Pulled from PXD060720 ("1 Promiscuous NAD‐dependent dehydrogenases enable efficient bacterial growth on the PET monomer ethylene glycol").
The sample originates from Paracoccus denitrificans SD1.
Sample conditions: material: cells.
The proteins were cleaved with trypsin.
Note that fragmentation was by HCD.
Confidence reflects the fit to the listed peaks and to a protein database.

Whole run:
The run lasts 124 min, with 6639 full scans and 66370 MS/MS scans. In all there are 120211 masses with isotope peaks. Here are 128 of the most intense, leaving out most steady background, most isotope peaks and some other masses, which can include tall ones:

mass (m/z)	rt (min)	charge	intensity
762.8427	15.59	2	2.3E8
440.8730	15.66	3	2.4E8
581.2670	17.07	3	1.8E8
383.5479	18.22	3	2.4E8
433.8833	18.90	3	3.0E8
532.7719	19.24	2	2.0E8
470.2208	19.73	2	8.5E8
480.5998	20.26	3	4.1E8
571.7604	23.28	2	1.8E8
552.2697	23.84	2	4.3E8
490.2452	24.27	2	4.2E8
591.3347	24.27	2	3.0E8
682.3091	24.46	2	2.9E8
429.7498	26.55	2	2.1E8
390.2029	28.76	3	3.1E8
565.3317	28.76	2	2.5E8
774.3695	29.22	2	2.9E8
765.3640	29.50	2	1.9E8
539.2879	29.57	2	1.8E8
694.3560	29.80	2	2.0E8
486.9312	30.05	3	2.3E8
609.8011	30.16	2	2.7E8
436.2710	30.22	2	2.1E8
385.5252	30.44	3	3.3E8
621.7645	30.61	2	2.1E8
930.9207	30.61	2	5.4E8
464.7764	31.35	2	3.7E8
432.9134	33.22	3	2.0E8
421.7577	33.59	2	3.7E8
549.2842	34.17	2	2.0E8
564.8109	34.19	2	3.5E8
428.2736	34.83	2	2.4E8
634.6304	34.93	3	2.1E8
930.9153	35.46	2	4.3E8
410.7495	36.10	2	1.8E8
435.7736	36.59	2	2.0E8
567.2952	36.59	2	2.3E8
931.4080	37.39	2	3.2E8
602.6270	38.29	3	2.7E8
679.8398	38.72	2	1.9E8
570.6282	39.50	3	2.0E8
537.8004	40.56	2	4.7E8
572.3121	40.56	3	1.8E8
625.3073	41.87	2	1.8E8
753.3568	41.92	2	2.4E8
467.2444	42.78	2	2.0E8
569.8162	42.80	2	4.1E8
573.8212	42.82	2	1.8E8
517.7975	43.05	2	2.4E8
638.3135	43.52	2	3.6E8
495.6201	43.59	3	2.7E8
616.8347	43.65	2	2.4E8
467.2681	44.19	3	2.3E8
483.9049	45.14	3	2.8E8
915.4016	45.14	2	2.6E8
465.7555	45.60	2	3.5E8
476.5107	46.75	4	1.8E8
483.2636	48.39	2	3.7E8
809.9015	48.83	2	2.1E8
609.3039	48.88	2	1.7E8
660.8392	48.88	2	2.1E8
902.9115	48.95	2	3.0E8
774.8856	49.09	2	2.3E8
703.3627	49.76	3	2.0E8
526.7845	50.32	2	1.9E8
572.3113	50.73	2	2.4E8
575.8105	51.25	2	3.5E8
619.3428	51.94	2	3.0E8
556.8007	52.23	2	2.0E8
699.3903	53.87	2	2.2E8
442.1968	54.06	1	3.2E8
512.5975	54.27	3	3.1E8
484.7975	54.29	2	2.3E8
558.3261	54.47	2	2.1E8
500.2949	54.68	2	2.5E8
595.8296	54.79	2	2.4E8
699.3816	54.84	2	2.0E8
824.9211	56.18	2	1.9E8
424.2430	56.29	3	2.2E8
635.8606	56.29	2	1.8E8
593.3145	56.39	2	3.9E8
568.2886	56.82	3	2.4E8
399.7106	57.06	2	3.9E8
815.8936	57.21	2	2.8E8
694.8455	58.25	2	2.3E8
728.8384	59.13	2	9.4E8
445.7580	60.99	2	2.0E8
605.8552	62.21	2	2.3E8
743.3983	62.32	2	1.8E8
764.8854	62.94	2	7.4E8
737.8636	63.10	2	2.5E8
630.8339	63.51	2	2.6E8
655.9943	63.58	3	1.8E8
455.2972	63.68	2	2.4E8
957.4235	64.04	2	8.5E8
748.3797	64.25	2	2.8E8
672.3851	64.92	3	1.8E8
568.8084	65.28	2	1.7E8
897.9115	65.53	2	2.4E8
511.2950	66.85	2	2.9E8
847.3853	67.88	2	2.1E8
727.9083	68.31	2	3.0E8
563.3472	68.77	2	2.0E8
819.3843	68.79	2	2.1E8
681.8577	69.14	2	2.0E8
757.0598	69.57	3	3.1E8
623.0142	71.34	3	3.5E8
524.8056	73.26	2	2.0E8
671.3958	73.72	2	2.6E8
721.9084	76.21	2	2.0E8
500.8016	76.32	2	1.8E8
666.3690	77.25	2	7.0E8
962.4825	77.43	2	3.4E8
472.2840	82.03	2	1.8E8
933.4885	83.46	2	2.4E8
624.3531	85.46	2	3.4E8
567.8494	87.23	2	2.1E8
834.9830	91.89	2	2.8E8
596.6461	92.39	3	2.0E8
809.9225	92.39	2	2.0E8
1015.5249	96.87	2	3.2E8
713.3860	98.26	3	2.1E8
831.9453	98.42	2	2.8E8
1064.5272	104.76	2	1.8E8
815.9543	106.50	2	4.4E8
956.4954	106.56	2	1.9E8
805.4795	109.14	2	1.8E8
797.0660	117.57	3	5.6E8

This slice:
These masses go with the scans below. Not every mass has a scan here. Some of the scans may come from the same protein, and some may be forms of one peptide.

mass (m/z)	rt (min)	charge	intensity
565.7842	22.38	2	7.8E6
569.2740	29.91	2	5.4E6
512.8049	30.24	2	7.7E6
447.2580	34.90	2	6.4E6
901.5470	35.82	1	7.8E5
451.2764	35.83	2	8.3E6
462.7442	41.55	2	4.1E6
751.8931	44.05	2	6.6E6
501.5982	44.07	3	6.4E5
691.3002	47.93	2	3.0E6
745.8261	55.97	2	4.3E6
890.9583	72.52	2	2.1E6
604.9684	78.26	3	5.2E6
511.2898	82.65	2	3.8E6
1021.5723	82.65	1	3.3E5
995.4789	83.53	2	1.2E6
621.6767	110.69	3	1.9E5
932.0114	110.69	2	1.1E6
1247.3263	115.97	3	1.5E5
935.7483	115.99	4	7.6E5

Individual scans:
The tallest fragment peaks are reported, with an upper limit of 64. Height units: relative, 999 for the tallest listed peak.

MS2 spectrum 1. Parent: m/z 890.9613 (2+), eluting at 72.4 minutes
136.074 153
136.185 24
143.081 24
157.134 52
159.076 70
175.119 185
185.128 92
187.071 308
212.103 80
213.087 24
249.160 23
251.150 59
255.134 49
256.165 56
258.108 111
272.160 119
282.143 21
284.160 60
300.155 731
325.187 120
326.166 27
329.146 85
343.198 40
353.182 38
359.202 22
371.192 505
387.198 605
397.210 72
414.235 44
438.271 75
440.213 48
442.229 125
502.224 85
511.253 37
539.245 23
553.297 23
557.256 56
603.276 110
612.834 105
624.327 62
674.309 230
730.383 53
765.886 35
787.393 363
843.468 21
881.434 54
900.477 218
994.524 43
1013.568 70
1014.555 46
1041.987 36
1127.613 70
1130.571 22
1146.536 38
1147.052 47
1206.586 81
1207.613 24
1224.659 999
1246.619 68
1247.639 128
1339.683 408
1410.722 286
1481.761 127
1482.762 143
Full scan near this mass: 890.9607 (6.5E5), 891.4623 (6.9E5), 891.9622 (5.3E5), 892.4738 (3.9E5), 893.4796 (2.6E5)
Matched peaks:
* 175.119 = y1 +R
* 387.198 = y3 +PD
* 502.224 = y4 +D
* 603.276 = y5 +T
* 674.309 = y6 +A
* 787.393 = y7 +L
* 900.477 = y8 +I
* 1013.568 = y9 +L
* 1127.613 = y10 +N
* 1224.659 = y11 +P
* 612.834 = y11^2
* 1339.683 = y12 +D
* 1410.722 = y13 +A
* 1481.761 = y14 +A
* 187.071 = b2 +DA
* 300.155 = b3 +L
* 371.192 = b4 +A
* 442.229 = b5 +A
* 557.256 = b6 +D
* 881.434 = b9 +PNL
* 994.524 = b10 +I
* 282.143 = b3-H2O
* 353.182 = b4-H2O
* 539.245 = b6-H2O
* 159.076 = a2
* 272.160 = a3
* 343.198 = a4
* 414.235 = a5
* 143.081 = int AA
* 157.134 = int AL-CO
* 185.128 = int AL
* 212.103 = int PN
* 213.087 = int DP
* 256.165 = int ALA
* 258.108 = int AAD
* 325.187 = int PNL
* 438.271 = int PNLI
* 440.213 = int DPNL
* 1482.762 = y14+i
Proposed peptide: DALAADPNLILATDPDR (near certain, 99%)
From: DNA topoisomerase 1 (topA, A1AZS7)

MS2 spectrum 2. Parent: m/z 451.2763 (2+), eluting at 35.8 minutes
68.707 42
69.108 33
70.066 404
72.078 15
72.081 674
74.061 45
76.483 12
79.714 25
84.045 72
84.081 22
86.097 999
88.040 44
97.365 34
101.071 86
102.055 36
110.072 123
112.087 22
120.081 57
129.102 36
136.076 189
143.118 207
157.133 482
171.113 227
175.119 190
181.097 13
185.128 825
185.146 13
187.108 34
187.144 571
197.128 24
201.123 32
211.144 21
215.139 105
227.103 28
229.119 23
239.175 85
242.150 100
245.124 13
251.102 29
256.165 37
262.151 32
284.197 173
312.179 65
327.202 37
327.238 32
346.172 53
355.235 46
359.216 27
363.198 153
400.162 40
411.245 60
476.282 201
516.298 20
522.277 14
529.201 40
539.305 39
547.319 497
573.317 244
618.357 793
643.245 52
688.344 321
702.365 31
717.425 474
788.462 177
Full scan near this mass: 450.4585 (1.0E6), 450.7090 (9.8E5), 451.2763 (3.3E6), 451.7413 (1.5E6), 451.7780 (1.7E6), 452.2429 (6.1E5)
Matched peaks:
* 175.119 = y1 +R
* 262.151 = y2 +S
* 363.198 = y3 +T
* 476.282 = y4 +I
* 547.319 = y5 +A
* 618.357 = y6 +A
* 717.425 = y7 +V
* 359.216 = y7^2
* 788.462 = y8 +A
* 185.128 = b2 +LA
* 284.197 = b3 +V
* 355.235 = b4 +A
* 245.124 = y2-NH3
* 346.172 = y3-NH3
* 157.133 = a2
* 327.238 = a4
* 143.118 = int AV-CO
* 171.113 = int AV
* 187.144 = int IT-CO
* 197.128 = int IT-H2O
* 215.139 = int IT
* 242.150 = int AVA
* 256.165 = int AAI
* 72.081 = imm V
* 74.061 = imm T
* 86.097 = imm L/I
* 112.087 = imm R-NH3
Proposed peptide: LAVAAITSR (near certain, 99%)
From: DNA topoisomerase 1 (topA, A1AZS7)
Looks chimeric with: DFHENPELDYQVHR (4+), giving y2 312.179, b3 400.162, y3 411.245, b4 529.201, y4 539.305, b5 643.245, y5 702.365

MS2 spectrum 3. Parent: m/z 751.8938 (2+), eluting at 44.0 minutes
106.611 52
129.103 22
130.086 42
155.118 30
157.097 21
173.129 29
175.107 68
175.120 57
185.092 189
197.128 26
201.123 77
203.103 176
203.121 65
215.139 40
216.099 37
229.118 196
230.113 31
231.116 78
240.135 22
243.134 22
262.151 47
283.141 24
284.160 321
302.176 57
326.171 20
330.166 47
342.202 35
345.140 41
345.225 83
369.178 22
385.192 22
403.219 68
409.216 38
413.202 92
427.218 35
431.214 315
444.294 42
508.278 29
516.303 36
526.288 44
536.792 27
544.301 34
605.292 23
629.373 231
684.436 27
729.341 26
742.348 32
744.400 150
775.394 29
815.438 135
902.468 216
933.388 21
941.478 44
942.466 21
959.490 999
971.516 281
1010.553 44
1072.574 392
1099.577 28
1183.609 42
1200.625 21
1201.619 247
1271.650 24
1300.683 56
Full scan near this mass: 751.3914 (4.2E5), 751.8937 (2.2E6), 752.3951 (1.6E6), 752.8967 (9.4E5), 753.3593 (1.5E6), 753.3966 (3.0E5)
Matched peaks:
* 175.120 = y1 +R
* 345.225 = y3 +GL
* 444.294 = y4 +V
* 629.373 = y6 +GQ
* 744.400 = y7 +D
* 815.438 = y8 +A
* 902.468 = y9 +S
* 959.490 = y10 +G
* 1072.574 = y11 +I
* 536.792 = y11^2
* 1201.619 = y12 +E
* 1300.683 = y13 +V
* 203.103 = b2 +TT
* 431.214 = b4 +VE
* 544.301 = b5 +I
* 941.478 = y10-H2O
* 942.466 = y10-NH3
* 1183.609 = y12-H2O
* 185.092 = b2-H2O
* 284.160 = b3-H2O
* 413.202 = b4-H2O
* 526.288 = b5-H2O
* 175.107 = a2
* 403.219 = a4
* 516.303 = a5
* 129.103 = int VG-CO
* 157.097 = int VG
* 173.129 = int TV-CO
* 201.123 = int TV
* 215.139 = int EI-CO
* 216.099 = int GSA
* 229.118 = int VE
* 243.134 = int EI
* 330.166 = int TVE
* 342.202 = int VEI
Proposed peptide: TTVEIGSADGQVGLR (near certain, 99%)
From: DNA topoisomerase 1 (topA, A1AZS7)

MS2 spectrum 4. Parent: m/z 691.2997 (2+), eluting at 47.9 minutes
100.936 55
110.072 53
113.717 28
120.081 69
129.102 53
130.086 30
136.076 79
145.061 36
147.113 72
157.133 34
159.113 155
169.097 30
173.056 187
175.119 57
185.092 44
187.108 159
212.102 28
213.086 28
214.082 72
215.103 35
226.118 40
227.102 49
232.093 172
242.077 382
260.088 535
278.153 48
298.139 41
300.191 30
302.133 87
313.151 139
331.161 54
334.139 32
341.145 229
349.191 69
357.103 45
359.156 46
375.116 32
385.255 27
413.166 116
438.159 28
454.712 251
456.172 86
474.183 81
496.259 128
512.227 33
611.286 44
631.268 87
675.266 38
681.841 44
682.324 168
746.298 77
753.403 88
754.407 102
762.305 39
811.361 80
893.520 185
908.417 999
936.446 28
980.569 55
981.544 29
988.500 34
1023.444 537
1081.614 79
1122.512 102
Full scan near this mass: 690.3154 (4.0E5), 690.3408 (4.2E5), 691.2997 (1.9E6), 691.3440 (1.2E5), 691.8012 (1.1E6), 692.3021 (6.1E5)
Matched peaks:
* 147.113 = y1 +K
* 278.153 = y2 +M
* 349.191 = y3 +A
* 496.259 = y4 +F
* 611.286 = y5 +D
* 682.324 = y6 +A
* 811.361 = y7 +E
* 908.417 = y8 +P
* 454.712 = y8^2
* 1023.444 = y9 +D
* 512.227 = y9^2
* 1122.512 = y10 +V
* 173.056 = b2 +DG
* 260.088 = b3 +S
* 359.156 = b4 +V
* 474.183 = b5 +D
* 129.102 = y1-H2O
* 130.086 = y1-NH3
* 242.077 = b3-H2O
* 341.145 = b4-H2O
* 456.172 = b5-H2O
* 145.061 = a2
* 232.093 = a3
* 331.161 = a4
* 159.113 = int SV-CO
* 169.097 = int SV-H2O
* 185.092 = int DP-CO
* 187.108 = int SV
* 213.086 = int DP
* 215.103 = int VD
* 227.102 = int PE
* 298.139 = int PEA
* 302.133 = int SVD
* 334.139 = int ADF
* 413.166 = int DPEA
* 631.268 = int PEADFA
* 120.081 = imm F
Proposed peptide: DGSVDPEADFAMK (near certain, 99%)
From: DNA topoisomerase 1 (topA, A1AZS7)

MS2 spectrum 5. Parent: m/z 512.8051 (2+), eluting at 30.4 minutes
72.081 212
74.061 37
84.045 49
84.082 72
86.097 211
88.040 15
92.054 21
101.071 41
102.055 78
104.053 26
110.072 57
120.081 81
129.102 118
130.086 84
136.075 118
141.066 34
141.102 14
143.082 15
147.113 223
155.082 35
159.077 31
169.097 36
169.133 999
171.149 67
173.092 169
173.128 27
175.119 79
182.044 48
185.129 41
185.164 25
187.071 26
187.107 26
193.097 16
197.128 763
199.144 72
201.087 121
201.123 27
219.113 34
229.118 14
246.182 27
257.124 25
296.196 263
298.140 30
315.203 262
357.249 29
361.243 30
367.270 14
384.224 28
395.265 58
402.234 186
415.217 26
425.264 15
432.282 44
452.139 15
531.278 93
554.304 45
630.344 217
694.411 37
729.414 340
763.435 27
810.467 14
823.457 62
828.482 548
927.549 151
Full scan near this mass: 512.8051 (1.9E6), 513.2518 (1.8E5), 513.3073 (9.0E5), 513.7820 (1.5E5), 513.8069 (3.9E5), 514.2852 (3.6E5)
Matched peaks:
* 147.113 = y1 +K
* 315.203 = y3 +PA
* 402.234 = y4 +S
* 531.278 = y5 +E
* 630.344 = y6 +V
* 729.414 = y7 +V
* 828.482 = y8 +V
* 927.549 = y9 +V
* 197.128 = b2 +PV
* 296.196 = b3 +V
* 395.265 = b4 +V
* 129.102 = y1-H2O
* 130.086 = y1-NH3
* 201.123 = y2-NH3
* 384.224 = y4-H2O
* 810.467 = y8-H2O
* 169.133 = a2
* 367.270 = a4
* 141.102 = int PA-CO
* 169.097 = int PA
* 171.149 = int VV-CO
* 199.144 = int VV
* 229.118 = int VE
* 415.217 = int VVES
* 72.081 = imm V
* 84.045 = imm E-H2O
* 84.082 = imm K-NH3
* 102.055 = imm E
Proposed peptide: PVVVVESPAK (near certain, 99%)
From: DNA topoisomerase 1 (topA, A1AZS7)

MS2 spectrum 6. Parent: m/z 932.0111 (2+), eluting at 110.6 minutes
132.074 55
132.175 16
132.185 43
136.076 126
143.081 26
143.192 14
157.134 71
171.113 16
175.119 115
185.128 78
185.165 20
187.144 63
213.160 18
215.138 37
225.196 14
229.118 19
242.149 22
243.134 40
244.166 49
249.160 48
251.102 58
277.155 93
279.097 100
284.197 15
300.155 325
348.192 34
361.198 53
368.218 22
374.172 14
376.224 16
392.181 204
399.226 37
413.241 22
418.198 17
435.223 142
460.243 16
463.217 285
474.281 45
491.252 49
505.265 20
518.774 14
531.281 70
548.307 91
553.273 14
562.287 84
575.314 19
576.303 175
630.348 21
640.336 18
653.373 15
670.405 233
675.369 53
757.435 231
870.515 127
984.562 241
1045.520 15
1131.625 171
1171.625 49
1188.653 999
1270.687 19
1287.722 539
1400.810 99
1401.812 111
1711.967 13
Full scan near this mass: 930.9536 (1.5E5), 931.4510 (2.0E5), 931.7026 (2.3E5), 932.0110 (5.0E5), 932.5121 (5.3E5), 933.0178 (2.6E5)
Matched peaks:
* 175.119 = y1 +R
* 361.198 = y2 +W
* 474.281 = y3 +L
* 670.405 = y5 +PV
* 757.435 = y6 +S
* 870.515 = y7 +L
* 984.562 = y8 +N
* 1131.625 = y9 +F
* 1188.653 = y10 +G
* 1287.722 = y11 +V
* 1400.810 = y12 +L
* 185.128 = b2 +AL
* 300.155 = b3 +D
* 463.217 = b4 +Y
* 576.303 = b5 +L
* 675.369 = b6 +V
* 653.373 = y5-NH3
* 1171.625 = y10-NH3
* 1270.687 = y11-NH3
* 157.134 = a2
* 435.223 = a4
* 548.307 = a5
* 185.165 = int LV-CO
* 213.160 = int LV
* 229.118 = int LD
* 249.160 = int YL-CO
* 251.102 = int DY-CO
* 277.155 = int YL
* 279.097 = int DY
* 376.224 = int YLV
* 392.181 = int LDY
* 491.252 = int DYLV
* 505.265 = int LDYL
* 136.076 = imm Y
* 1401.812 = y12+i
Proposed peptide: ALDYLVGFNLSPVLWR (near certain, 99%)
From: DNA topoisomerase 1 (topA, A1AZS7)

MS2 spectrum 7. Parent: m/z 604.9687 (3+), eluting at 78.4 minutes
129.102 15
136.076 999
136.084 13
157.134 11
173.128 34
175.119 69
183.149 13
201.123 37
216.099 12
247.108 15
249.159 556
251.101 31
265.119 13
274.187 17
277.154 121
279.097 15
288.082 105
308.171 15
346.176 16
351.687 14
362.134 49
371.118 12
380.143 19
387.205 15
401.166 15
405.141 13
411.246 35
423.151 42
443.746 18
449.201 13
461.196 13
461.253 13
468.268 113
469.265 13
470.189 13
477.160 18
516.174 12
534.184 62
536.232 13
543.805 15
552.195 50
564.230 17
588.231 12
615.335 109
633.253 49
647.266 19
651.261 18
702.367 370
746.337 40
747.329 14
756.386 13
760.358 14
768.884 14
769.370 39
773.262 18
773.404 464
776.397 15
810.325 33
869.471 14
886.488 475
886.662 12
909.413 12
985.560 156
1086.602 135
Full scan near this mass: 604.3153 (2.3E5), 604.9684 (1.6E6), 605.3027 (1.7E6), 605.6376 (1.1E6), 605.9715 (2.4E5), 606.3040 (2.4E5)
Matched peaks:
* 175.119 = y1 +R
* 274.187 = y2 +V
* 411.246 = y3 +H
* 468.268 = y4 +G
* 615.335 = y5 +F
* 308.171 = y5^2
* 702.367 = y6 +S
* 351.687 = y6^2
* 773.404 = y7 +A
* 387.205 = y7^2
* 886.488 = y8 +L
* 443.746 = y8^2
* 985.560 = y9 +V
* 1086.602 = y10 +T
* 543.805 = y10^2
* 277.154 = b2 +YL
* 449.201 = b4 +GD
* 564.230 = b5 +D
* 760.358 = y14-NH3^2
* 810.325 = b7-H2O
* 249.159 = a2
* 536.232 = a5
* 173.128 = int TV-CO
* 201.123 = int TV
* 247.108 = int YT-H2O
* 251.101 = int DY-CO
* 265.119 = int YT
* 279.097 = int DY
* 288.082 = int GDD
* 362.134 = int DYT-H2O
* 380.143 = int DYT
* 401.166 = int LGDD
* 136.076 = imm Y
Proposed peptide: YLGDDYTVLASFGHVR (near certain, 99%)
From: DNA topoisomerase 1 (topA, A1AZS7)

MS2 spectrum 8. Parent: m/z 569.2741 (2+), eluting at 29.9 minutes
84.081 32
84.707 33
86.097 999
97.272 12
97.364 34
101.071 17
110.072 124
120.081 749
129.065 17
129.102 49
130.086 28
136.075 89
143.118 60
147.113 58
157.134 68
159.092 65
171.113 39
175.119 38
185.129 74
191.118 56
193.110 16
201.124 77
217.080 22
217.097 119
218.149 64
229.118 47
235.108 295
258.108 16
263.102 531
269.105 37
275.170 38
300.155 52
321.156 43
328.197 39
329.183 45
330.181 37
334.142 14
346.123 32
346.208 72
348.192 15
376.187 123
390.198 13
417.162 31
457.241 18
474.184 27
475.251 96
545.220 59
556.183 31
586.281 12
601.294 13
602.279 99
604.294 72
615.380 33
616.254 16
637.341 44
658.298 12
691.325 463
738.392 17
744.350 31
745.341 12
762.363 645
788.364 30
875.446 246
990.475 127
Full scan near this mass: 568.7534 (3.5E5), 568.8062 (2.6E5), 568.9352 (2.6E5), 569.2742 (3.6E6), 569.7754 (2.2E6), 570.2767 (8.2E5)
Matched peaks:
* 147.113 = y1 +K
* 218.149 = y2 +A
* 346.208 = y3 +Q
* 475.251 = y4 +E
* 604.294 = y5 +E
* 691.325 = y6 +S
* 762.363 = y7 +A
* 875.446 = y8 +I
* 990.475 = y9 +D
* 263.102 = b2 +FD
* 376.187 = b3 +I
* 129.102 = y1-H2O
* 130.086 = y1-NH3
* 201.124 = y2-NH3
* 328.197 = y3-H2O
* 329.183 = y3-NH3
* 457.241 = y4-H2O
* 586.281 = y5-H2O
* 744.350 = y7-H2O
* 745.341 = y7-NH3
* 235.108 = a2
* 348.192 = a3
* 157.134 = int IA-CO
* 185.129 = int IA
* 217.080 = int SE
* 229.118 = int DI
* 258.108 = int EQ
* 300.155 = int DIA
* 346.123 = int SEE
* 417.162 = int ASEE
* 474.184 = int SEEQ
* 84.081 = imm K-NH3
* 86.097 = imm L/I
* 101.071 = imm Q
* 120.081 = imm F
Proposed peptide: FDIASEEQAK (near certain, 99%)
From: DNA topoisomerase 1 (topA, A1AZS7)

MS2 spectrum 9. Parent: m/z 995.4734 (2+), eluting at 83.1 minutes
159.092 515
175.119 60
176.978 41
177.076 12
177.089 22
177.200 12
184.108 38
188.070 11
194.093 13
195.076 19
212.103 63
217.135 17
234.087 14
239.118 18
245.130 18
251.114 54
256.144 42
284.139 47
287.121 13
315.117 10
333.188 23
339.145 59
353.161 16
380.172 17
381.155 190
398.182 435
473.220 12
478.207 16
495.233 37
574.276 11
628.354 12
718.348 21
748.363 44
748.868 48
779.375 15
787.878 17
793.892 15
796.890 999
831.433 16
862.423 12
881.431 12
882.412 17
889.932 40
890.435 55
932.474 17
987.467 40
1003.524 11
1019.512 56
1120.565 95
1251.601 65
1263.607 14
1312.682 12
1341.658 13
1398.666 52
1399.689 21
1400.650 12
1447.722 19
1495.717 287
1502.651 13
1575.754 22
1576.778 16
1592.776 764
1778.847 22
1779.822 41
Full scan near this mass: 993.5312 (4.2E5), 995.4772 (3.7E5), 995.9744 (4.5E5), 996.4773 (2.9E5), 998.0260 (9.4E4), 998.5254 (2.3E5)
Matched peaks:
* 175.119 = y1 +R
* 333.188 = y3 +AS
* 718.348 = y6 +QQE
* 831.433 = y7 +L
* 932.474 = y8 +T
* 1019.512 = y9 +S
* 1120.565 = y10 +T
* 1251.601 = y11 +M
* 1398.666 = y12 +F
* 1495.717 = y13 +P
* 748.363 = y13^2
* 1592.776 = y14 +P
* 796.890 = y14^2
* 1778.847 = y15 +W
* 889.932 = y15^2
* 212.103 = b2 +NP
* 398.182 = b3 +W
* 495.233 = b4 +P
* 1575.754 = y14-NH3
* 787.878 = y14-H2O^2
* 194.093 = b2-H2O
* 195.076 = b2-NH3
* 380.172 = b3-H2O
* 381.155 = b3-NH3
* 478.207 = b4-NH3
* 574.276 = b5-H2O
* 184.108 = a2
* 217.135 = int PF-CO
* 245.130 = int PF
* 256.144 = int PW-CO
* 284.139 = int PW
* 473.220 = int PPFM
* 159.092 = imm W
* 748.868 = y13^2+i
* 890.435 = y15^2+i
Proposed peptide: NPWPPFMTSTLQQEASR (near certain, 99%)
From: DNA topoisomerase 1 (topA, A1AZS7)

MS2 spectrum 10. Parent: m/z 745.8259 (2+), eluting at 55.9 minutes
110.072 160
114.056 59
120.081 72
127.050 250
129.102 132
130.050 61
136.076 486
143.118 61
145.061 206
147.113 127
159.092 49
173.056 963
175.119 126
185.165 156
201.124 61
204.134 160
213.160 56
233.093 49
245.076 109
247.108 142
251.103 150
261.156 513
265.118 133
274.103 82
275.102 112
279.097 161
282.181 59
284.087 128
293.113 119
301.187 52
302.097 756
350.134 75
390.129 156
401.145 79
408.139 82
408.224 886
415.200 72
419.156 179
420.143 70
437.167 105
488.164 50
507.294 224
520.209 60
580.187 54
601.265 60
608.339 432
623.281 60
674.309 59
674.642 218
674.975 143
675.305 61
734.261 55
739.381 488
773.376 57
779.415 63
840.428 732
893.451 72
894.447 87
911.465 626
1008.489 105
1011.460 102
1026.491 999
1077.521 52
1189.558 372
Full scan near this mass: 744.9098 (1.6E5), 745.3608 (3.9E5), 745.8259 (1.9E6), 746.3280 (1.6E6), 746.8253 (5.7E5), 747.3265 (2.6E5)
Matched peaks:
* 147.113 = y1 +K
* 204.134 = y2 +G
* 261.156 = y3 +G
* 408.224 = y4 +F
* 507.294 = y5 +V
* 608.339 = y6 +T
* 739.381 = y7 +M
* 840.428 = y8 +T
* 911.465 = y9 +A
* 1026.491 = y10 +D
* 1189.558 = y11 +Y
* 173.056 = b2 +GD
* 302.097 = b3 +E
* 580.187 = b5 +YD
* 129.102 = y1-H2O
* 893.451 = y9-H2O
* 1008.489 = y10-H2O
* 284.087 = b3-H2O
* 734.261 = b7-H2O
* 145.061 = a2
* 274.103 = a3
* 201.124 = int TV
* 233.093 = int TM
* 245.076 = int DE
* 251.103 = int YD-CO
* 265.118 = int EY-CO
* 275.102 = int EY-H2O
* 279.097 = int YD
* 293.113 = int EY
* 350.134 = int YDA
* 390.129 = int DEY-H2O
* 408.139 = int DEY
* 419.156 = int DATM
* 120.081 = imm F
* 136.076 = imm Y
Proposed peptide: GDEYDATMTVFGGK (near certain, 99%)
From: DNA topoisomerase 1 (topA, A1AZS7)

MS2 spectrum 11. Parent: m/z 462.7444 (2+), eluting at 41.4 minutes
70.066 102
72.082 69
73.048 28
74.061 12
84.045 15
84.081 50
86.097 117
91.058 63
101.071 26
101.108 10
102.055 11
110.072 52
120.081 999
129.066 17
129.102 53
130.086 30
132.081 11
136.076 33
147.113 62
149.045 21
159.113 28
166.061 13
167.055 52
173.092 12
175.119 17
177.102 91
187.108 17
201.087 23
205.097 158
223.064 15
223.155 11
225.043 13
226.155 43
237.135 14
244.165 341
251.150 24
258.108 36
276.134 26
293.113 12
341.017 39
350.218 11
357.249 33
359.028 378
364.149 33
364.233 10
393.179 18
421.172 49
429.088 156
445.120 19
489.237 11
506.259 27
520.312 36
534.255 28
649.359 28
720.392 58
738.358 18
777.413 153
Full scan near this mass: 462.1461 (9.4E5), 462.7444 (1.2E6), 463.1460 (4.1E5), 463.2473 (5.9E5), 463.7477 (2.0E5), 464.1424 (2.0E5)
Matched peaks:
* 147.113 = y1 +K
* 244.165 = y2 +P
* 357.249 = y3 +L
* 520.312 = y4 +Y
* 649.359 = y5 +E
* 720.392 = y6 +A
* 777.413 = y7 +G
* 205.097 = b2 +FG
* 276.134 = b3 +A
* 129.102 = y1-H2O
* 130.086 = y1-NH3
* 226.155 = y2-H2O
* 177.102 = a2
* 101.071 = int GA-CO
* 129.066 = int GA
* 173.092 = int AE-CO
* 201.087 = int AE
* 258.108 = int GAE
* 293.113 = int EY
* 364.149 = int AEY
* 421.172 = int GAEY
* 70.066 = imm P
* 84.045 = imm E-H2O
* 84.081 = imm K-NH3
* 86.097 = imm L/I
* 101.108 = imm K
* 102.055 = imm E
* 120.081 = imm F
* 136.076 = imm Y
Proposed peptide: FGAEYLPK (near certain, 99%)
From: DNA topoisomerase 1 (topA, A1AZS7)

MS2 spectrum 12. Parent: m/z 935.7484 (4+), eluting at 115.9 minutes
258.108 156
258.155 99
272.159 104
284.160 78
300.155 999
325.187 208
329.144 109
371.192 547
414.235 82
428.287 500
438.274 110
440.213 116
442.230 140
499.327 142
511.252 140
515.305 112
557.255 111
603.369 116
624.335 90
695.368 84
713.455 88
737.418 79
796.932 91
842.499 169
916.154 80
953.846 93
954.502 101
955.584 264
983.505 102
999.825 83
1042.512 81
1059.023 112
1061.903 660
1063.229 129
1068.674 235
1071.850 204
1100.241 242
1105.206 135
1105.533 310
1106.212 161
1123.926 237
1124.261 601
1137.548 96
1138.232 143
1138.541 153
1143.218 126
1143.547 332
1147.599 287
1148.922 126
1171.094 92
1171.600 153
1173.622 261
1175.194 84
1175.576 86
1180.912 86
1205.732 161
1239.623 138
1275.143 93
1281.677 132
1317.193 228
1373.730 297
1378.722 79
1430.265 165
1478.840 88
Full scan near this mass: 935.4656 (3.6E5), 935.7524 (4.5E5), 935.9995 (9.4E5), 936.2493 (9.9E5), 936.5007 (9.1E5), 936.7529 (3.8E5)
Relative to scan 1, this peptide measures about 1959.06 Da heavier. Shared peaks include that scan's b3, b4, b5 and b6.
Matched peaks:
* 428.287 = y4
* 499.327 = y5 +A
* 713.455 = y7 +TL
* 842.499 = y8 +E
* 955.584 = y9 +L
* 1068.674 = y10 +L
* 1205.732 = y11 +H
* 603.369 = y11^2
* 1478.840 = y13 +SW
* 1173.622 = y21^2
* 1281.677 = y23^2 +TD
* 1317.193 = y24^2 +A
* 1373.730 = y25^2 +L
* 916.154 = y25^3
* 1430.265 = y26^2 +I
* 953.846 = y26^3
* 1061.903 = y29^3 +PNL
* 1100.241 = y30^3 +D
* 1123.926 = y31^3 +A
* 1147.599 = y32^3 +A
* 300.155 = b3 +DAL
* 371.192 = b4 +A
* 442.230 = b5 +A
* 557.255 = b6 +D
* 272.159 = a3
* 414.235 = a5
* 258.108 = int AAD
* 325.187 = int PNL
* 438.274 = int PNLI
* 440.213 = int DPNL
* 1124.261 = y31^3+i
Proposed peptide: DALAADPNLILATDPDREGEAISWHLLETLAPALK (very likely, 90%)
From: DNA topoisomerase 1 (topA, A1AZS7)

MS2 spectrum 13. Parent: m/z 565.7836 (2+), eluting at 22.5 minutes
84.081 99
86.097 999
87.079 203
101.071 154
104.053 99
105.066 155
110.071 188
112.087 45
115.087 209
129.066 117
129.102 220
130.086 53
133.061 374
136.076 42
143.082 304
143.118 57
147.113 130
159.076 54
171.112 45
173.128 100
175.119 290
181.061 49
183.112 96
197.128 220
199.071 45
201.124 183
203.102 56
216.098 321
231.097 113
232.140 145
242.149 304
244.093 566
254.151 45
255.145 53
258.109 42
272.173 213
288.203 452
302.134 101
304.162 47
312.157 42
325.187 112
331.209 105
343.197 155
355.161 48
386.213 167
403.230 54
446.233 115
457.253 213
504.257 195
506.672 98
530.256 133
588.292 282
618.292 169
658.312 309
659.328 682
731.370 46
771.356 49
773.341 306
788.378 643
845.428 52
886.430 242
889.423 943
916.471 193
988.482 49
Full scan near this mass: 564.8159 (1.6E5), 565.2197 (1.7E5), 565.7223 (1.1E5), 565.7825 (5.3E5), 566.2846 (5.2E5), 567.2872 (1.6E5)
Matched peaks:
* 175.119 = y1 +R
* 272.173 = y2 +P
* 386.213 = y3 +N
* 457.253 = y4 +A
* 588.292 = y5 +M
* 659.328 = y6 +A
* 788.378 = y7 +E
* 889.423 = y8 +T
* 988.482 = y9 +V
* 530.256 = y10^2 +A
* 143.082 = b2 +AA
* 242.149 = b3 +V
* 343.197 = b4 +T
* 255.145 = y2-NH3
* 771.356 = y7-NH3
* 325.187 = b4-H2O
* 115.087 = a2
* 302.134 = int TEA
* 104.053 = imm M
* 112.087 = imm R-NH3
Proposed peptide: AAVTEAMANPR (near certain, 99%)
From: DNA topoisomerase 1 (topA, A1AZS7)

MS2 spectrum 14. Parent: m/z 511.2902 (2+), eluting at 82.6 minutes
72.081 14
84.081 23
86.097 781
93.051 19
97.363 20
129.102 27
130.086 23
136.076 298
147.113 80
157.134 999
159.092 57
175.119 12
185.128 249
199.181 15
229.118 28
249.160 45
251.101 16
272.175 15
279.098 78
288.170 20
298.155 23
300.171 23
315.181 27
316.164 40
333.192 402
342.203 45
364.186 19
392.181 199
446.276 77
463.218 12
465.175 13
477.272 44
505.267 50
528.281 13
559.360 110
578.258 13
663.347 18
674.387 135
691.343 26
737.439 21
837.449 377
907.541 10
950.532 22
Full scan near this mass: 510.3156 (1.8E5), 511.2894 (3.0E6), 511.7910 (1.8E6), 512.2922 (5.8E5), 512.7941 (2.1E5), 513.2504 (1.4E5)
Matched peaks:
* 147.113 = y1 +K
* 333.192 = y2 +W
* 446.276 = y3 +I
* 559.360 = y4 +L
* 674.387 = y5 +D
* 837.449 = y6 +Y
* 950.532 = y7 +L
* 185.128 = b2 +AL
* 463.218 = b4 +YD
* 129.102 = y1-H2O
* 130.086 = y1-NH3
* 315.181 = y2-H2O
* 316.164 = y2-NH3
* 157.134 = a2
* 229.118 = int DL
* 251.101 = int YD-CO
* 272.175 = int IW-CO
* 279.098 = int YD
* 300.171 = int IW
* 342.203 = int DLI
* 392.181 = int LYD
* 505.267 = int LYDL
* 528.281 = int DLIW
* 84.081 = imm K-NH3
* 86.097 = imm L/I
* 136.076 = imm Y
* 159.092 = imm W
Proposed peptide: ALYDLIWK (near certain, 99%)
From: DNA topoisomerase 1 (topA, A1AZS7)

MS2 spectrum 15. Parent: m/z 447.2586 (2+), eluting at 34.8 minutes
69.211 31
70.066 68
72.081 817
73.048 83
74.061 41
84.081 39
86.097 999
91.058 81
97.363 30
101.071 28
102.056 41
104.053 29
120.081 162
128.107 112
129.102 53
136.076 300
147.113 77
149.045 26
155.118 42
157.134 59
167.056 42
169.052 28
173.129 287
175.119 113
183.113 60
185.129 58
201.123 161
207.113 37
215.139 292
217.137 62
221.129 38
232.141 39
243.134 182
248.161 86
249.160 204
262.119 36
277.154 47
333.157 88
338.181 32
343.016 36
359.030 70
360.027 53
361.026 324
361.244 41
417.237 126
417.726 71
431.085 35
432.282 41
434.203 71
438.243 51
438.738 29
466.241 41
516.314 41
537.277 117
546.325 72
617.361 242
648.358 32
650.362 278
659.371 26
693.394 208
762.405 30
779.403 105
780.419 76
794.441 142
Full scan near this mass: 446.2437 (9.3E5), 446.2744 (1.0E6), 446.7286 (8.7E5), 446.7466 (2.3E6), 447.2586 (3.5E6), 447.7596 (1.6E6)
Matched peaks:
* 147.113 = y1 +K
* 248.161 = y2 +T
* 361.244 = y3 +I
* 432.282 = y4 +A
* 546.325 = y5 +N
* 693.394 = y6 +F
* 794.441 = y7 +T
* 201.123 = b2 +VT
* 129.102 = y1-H2O
* 183.113 = b2-H2O
* 173.129 = a2
* 157.134 = int AI-CO
* 185.129 = int AI
* 215.139 = int IT
* 262.119 = int FN
* 333.157 = int FNA
* 434.203 = int TFNA
* 72.081 = imm V
* 74.061 = imm T
* 84.081 = imm K-NH3
* 86.097 = imm L/I
* 120.081 = imm F
Proposed peptide: VTFNAITK (near certain, 99%)
From: DNA topoisomerase 1 (topA, A1AZS7)
Looks chimeric with: LELAQYR (2+), giving y1 175.119, b2 243.134, y2 338.181, y3 466.241, y4 537.277, y5 650.362, y6 779.403

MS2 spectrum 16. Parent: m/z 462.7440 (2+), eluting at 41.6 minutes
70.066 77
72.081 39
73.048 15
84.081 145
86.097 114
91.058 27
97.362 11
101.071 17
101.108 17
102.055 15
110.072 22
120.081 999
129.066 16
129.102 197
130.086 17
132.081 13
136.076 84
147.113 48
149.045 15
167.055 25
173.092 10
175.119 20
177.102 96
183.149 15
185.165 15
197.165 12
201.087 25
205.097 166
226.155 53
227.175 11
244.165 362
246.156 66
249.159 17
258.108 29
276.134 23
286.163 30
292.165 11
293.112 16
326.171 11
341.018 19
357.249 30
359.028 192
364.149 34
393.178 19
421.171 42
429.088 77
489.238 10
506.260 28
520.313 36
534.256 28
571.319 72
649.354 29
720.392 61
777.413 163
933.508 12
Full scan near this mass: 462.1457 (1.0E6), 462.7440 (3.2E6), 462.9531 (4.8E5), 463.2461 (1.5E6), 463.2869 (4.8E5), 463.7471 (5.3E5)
The same precursor as scan 11 and at about the same time. Shared peaks include that scan's b3, y1, y2, y3, y4, y5, y6 and y7.
Matched peaks:
* 147.113 = y1 +K
* 244.165 = y2 +P
* 357.249 = y3 +L
* 520.313 = y4 +Y
* 649.354 = y5 +E
* 720.392 = y6 +A
* 777.413 = y7 +G
* 205.097 = b2 +FG
* 276.134 = b3 +A
* 129.102 = y1-H2O
* 130.086 = y1-NH3
* 226.155 = y2-H2O
* 177.102 = a2
* 101.071 = int GA-CO
* 129.066 = int GA
* 173.092 = int AE-CO
* 201.087 = int AE
* 258.108 = int GAE
* 293.112 = int EY
* 364.149 = int AEY
* 421.171 = int GAEY
* 70.066 = imm P
* 84.081 = imm K-NH3
* 86.097 = imm L/I
* 101.108 = imm K
* 102.055 = imm E
* 120.081 = imm F
* 136.076 = imm Y
Proposed peptide: FGAEYLPK (near certain, 99%)
From: DNA topoisomerase 1 (topA, A1AZS7)

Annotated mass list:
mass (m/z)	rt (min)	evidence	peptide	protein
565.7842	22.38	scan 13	AAVTEAMANPR	topA
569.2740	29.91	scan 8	FDIASEEQAK	topA
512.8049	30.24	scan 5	PVVVVESPAK	topA
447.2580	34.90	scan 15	VTFNAITK	topA
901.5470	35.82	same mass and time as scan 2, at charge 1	LAVAAITSR	topA
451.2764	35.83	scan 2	LAVAAITSR	topA
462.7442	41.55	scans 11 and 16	FGAEYLPK	topA
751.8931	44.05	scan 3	TTVEIGSADGQVGLR	topA
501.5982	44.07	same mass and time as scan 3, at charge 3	TTVEIGSADGQVGLR	topA
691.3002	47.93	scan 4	DGSVDPEADFAMK	topA
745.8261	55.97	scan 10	GDEYDATMTVFGGK	topA
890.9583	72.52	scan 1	DALAADPNLILATDPDR	topA
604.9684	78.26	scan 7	YLGDDYTVLASFGHVR	topA
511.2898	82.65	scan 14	ALYDLIWK	topA
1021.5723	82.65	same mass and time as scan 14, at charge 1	ALYDLIWK	topA
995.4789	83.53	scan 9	NPWPPFMTSTLQQEASR	topA
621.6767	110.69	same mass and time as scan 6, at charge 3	ALDYLVGFNLSPVLWR	topA
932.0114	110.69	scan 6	ALDYLVGFNLSPVLWR	topA
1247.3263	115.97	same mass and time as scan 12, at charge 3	DALAADPNLILATDPDREGEAISWHLLETLAPALK	topA
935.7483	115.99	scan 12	DALAADPNLILATDPDREGEAISWHLLETLAPALK	topA

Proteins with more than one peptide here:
- Scans 1, 2, 3, 4, 5, 6, 7, 8, 9, 10, 11, 12, 13, 14, 15 and 16: 15 peptides of DNA topoisomerase 1 (topA, A1AZS7). These scans cover residues 2-11, 18-33, 39-51, 67-101, 109-127, 142-157, 203-216, 221-239, 254-270, 318-325, 365-372 and 387-401 of its 851 residues.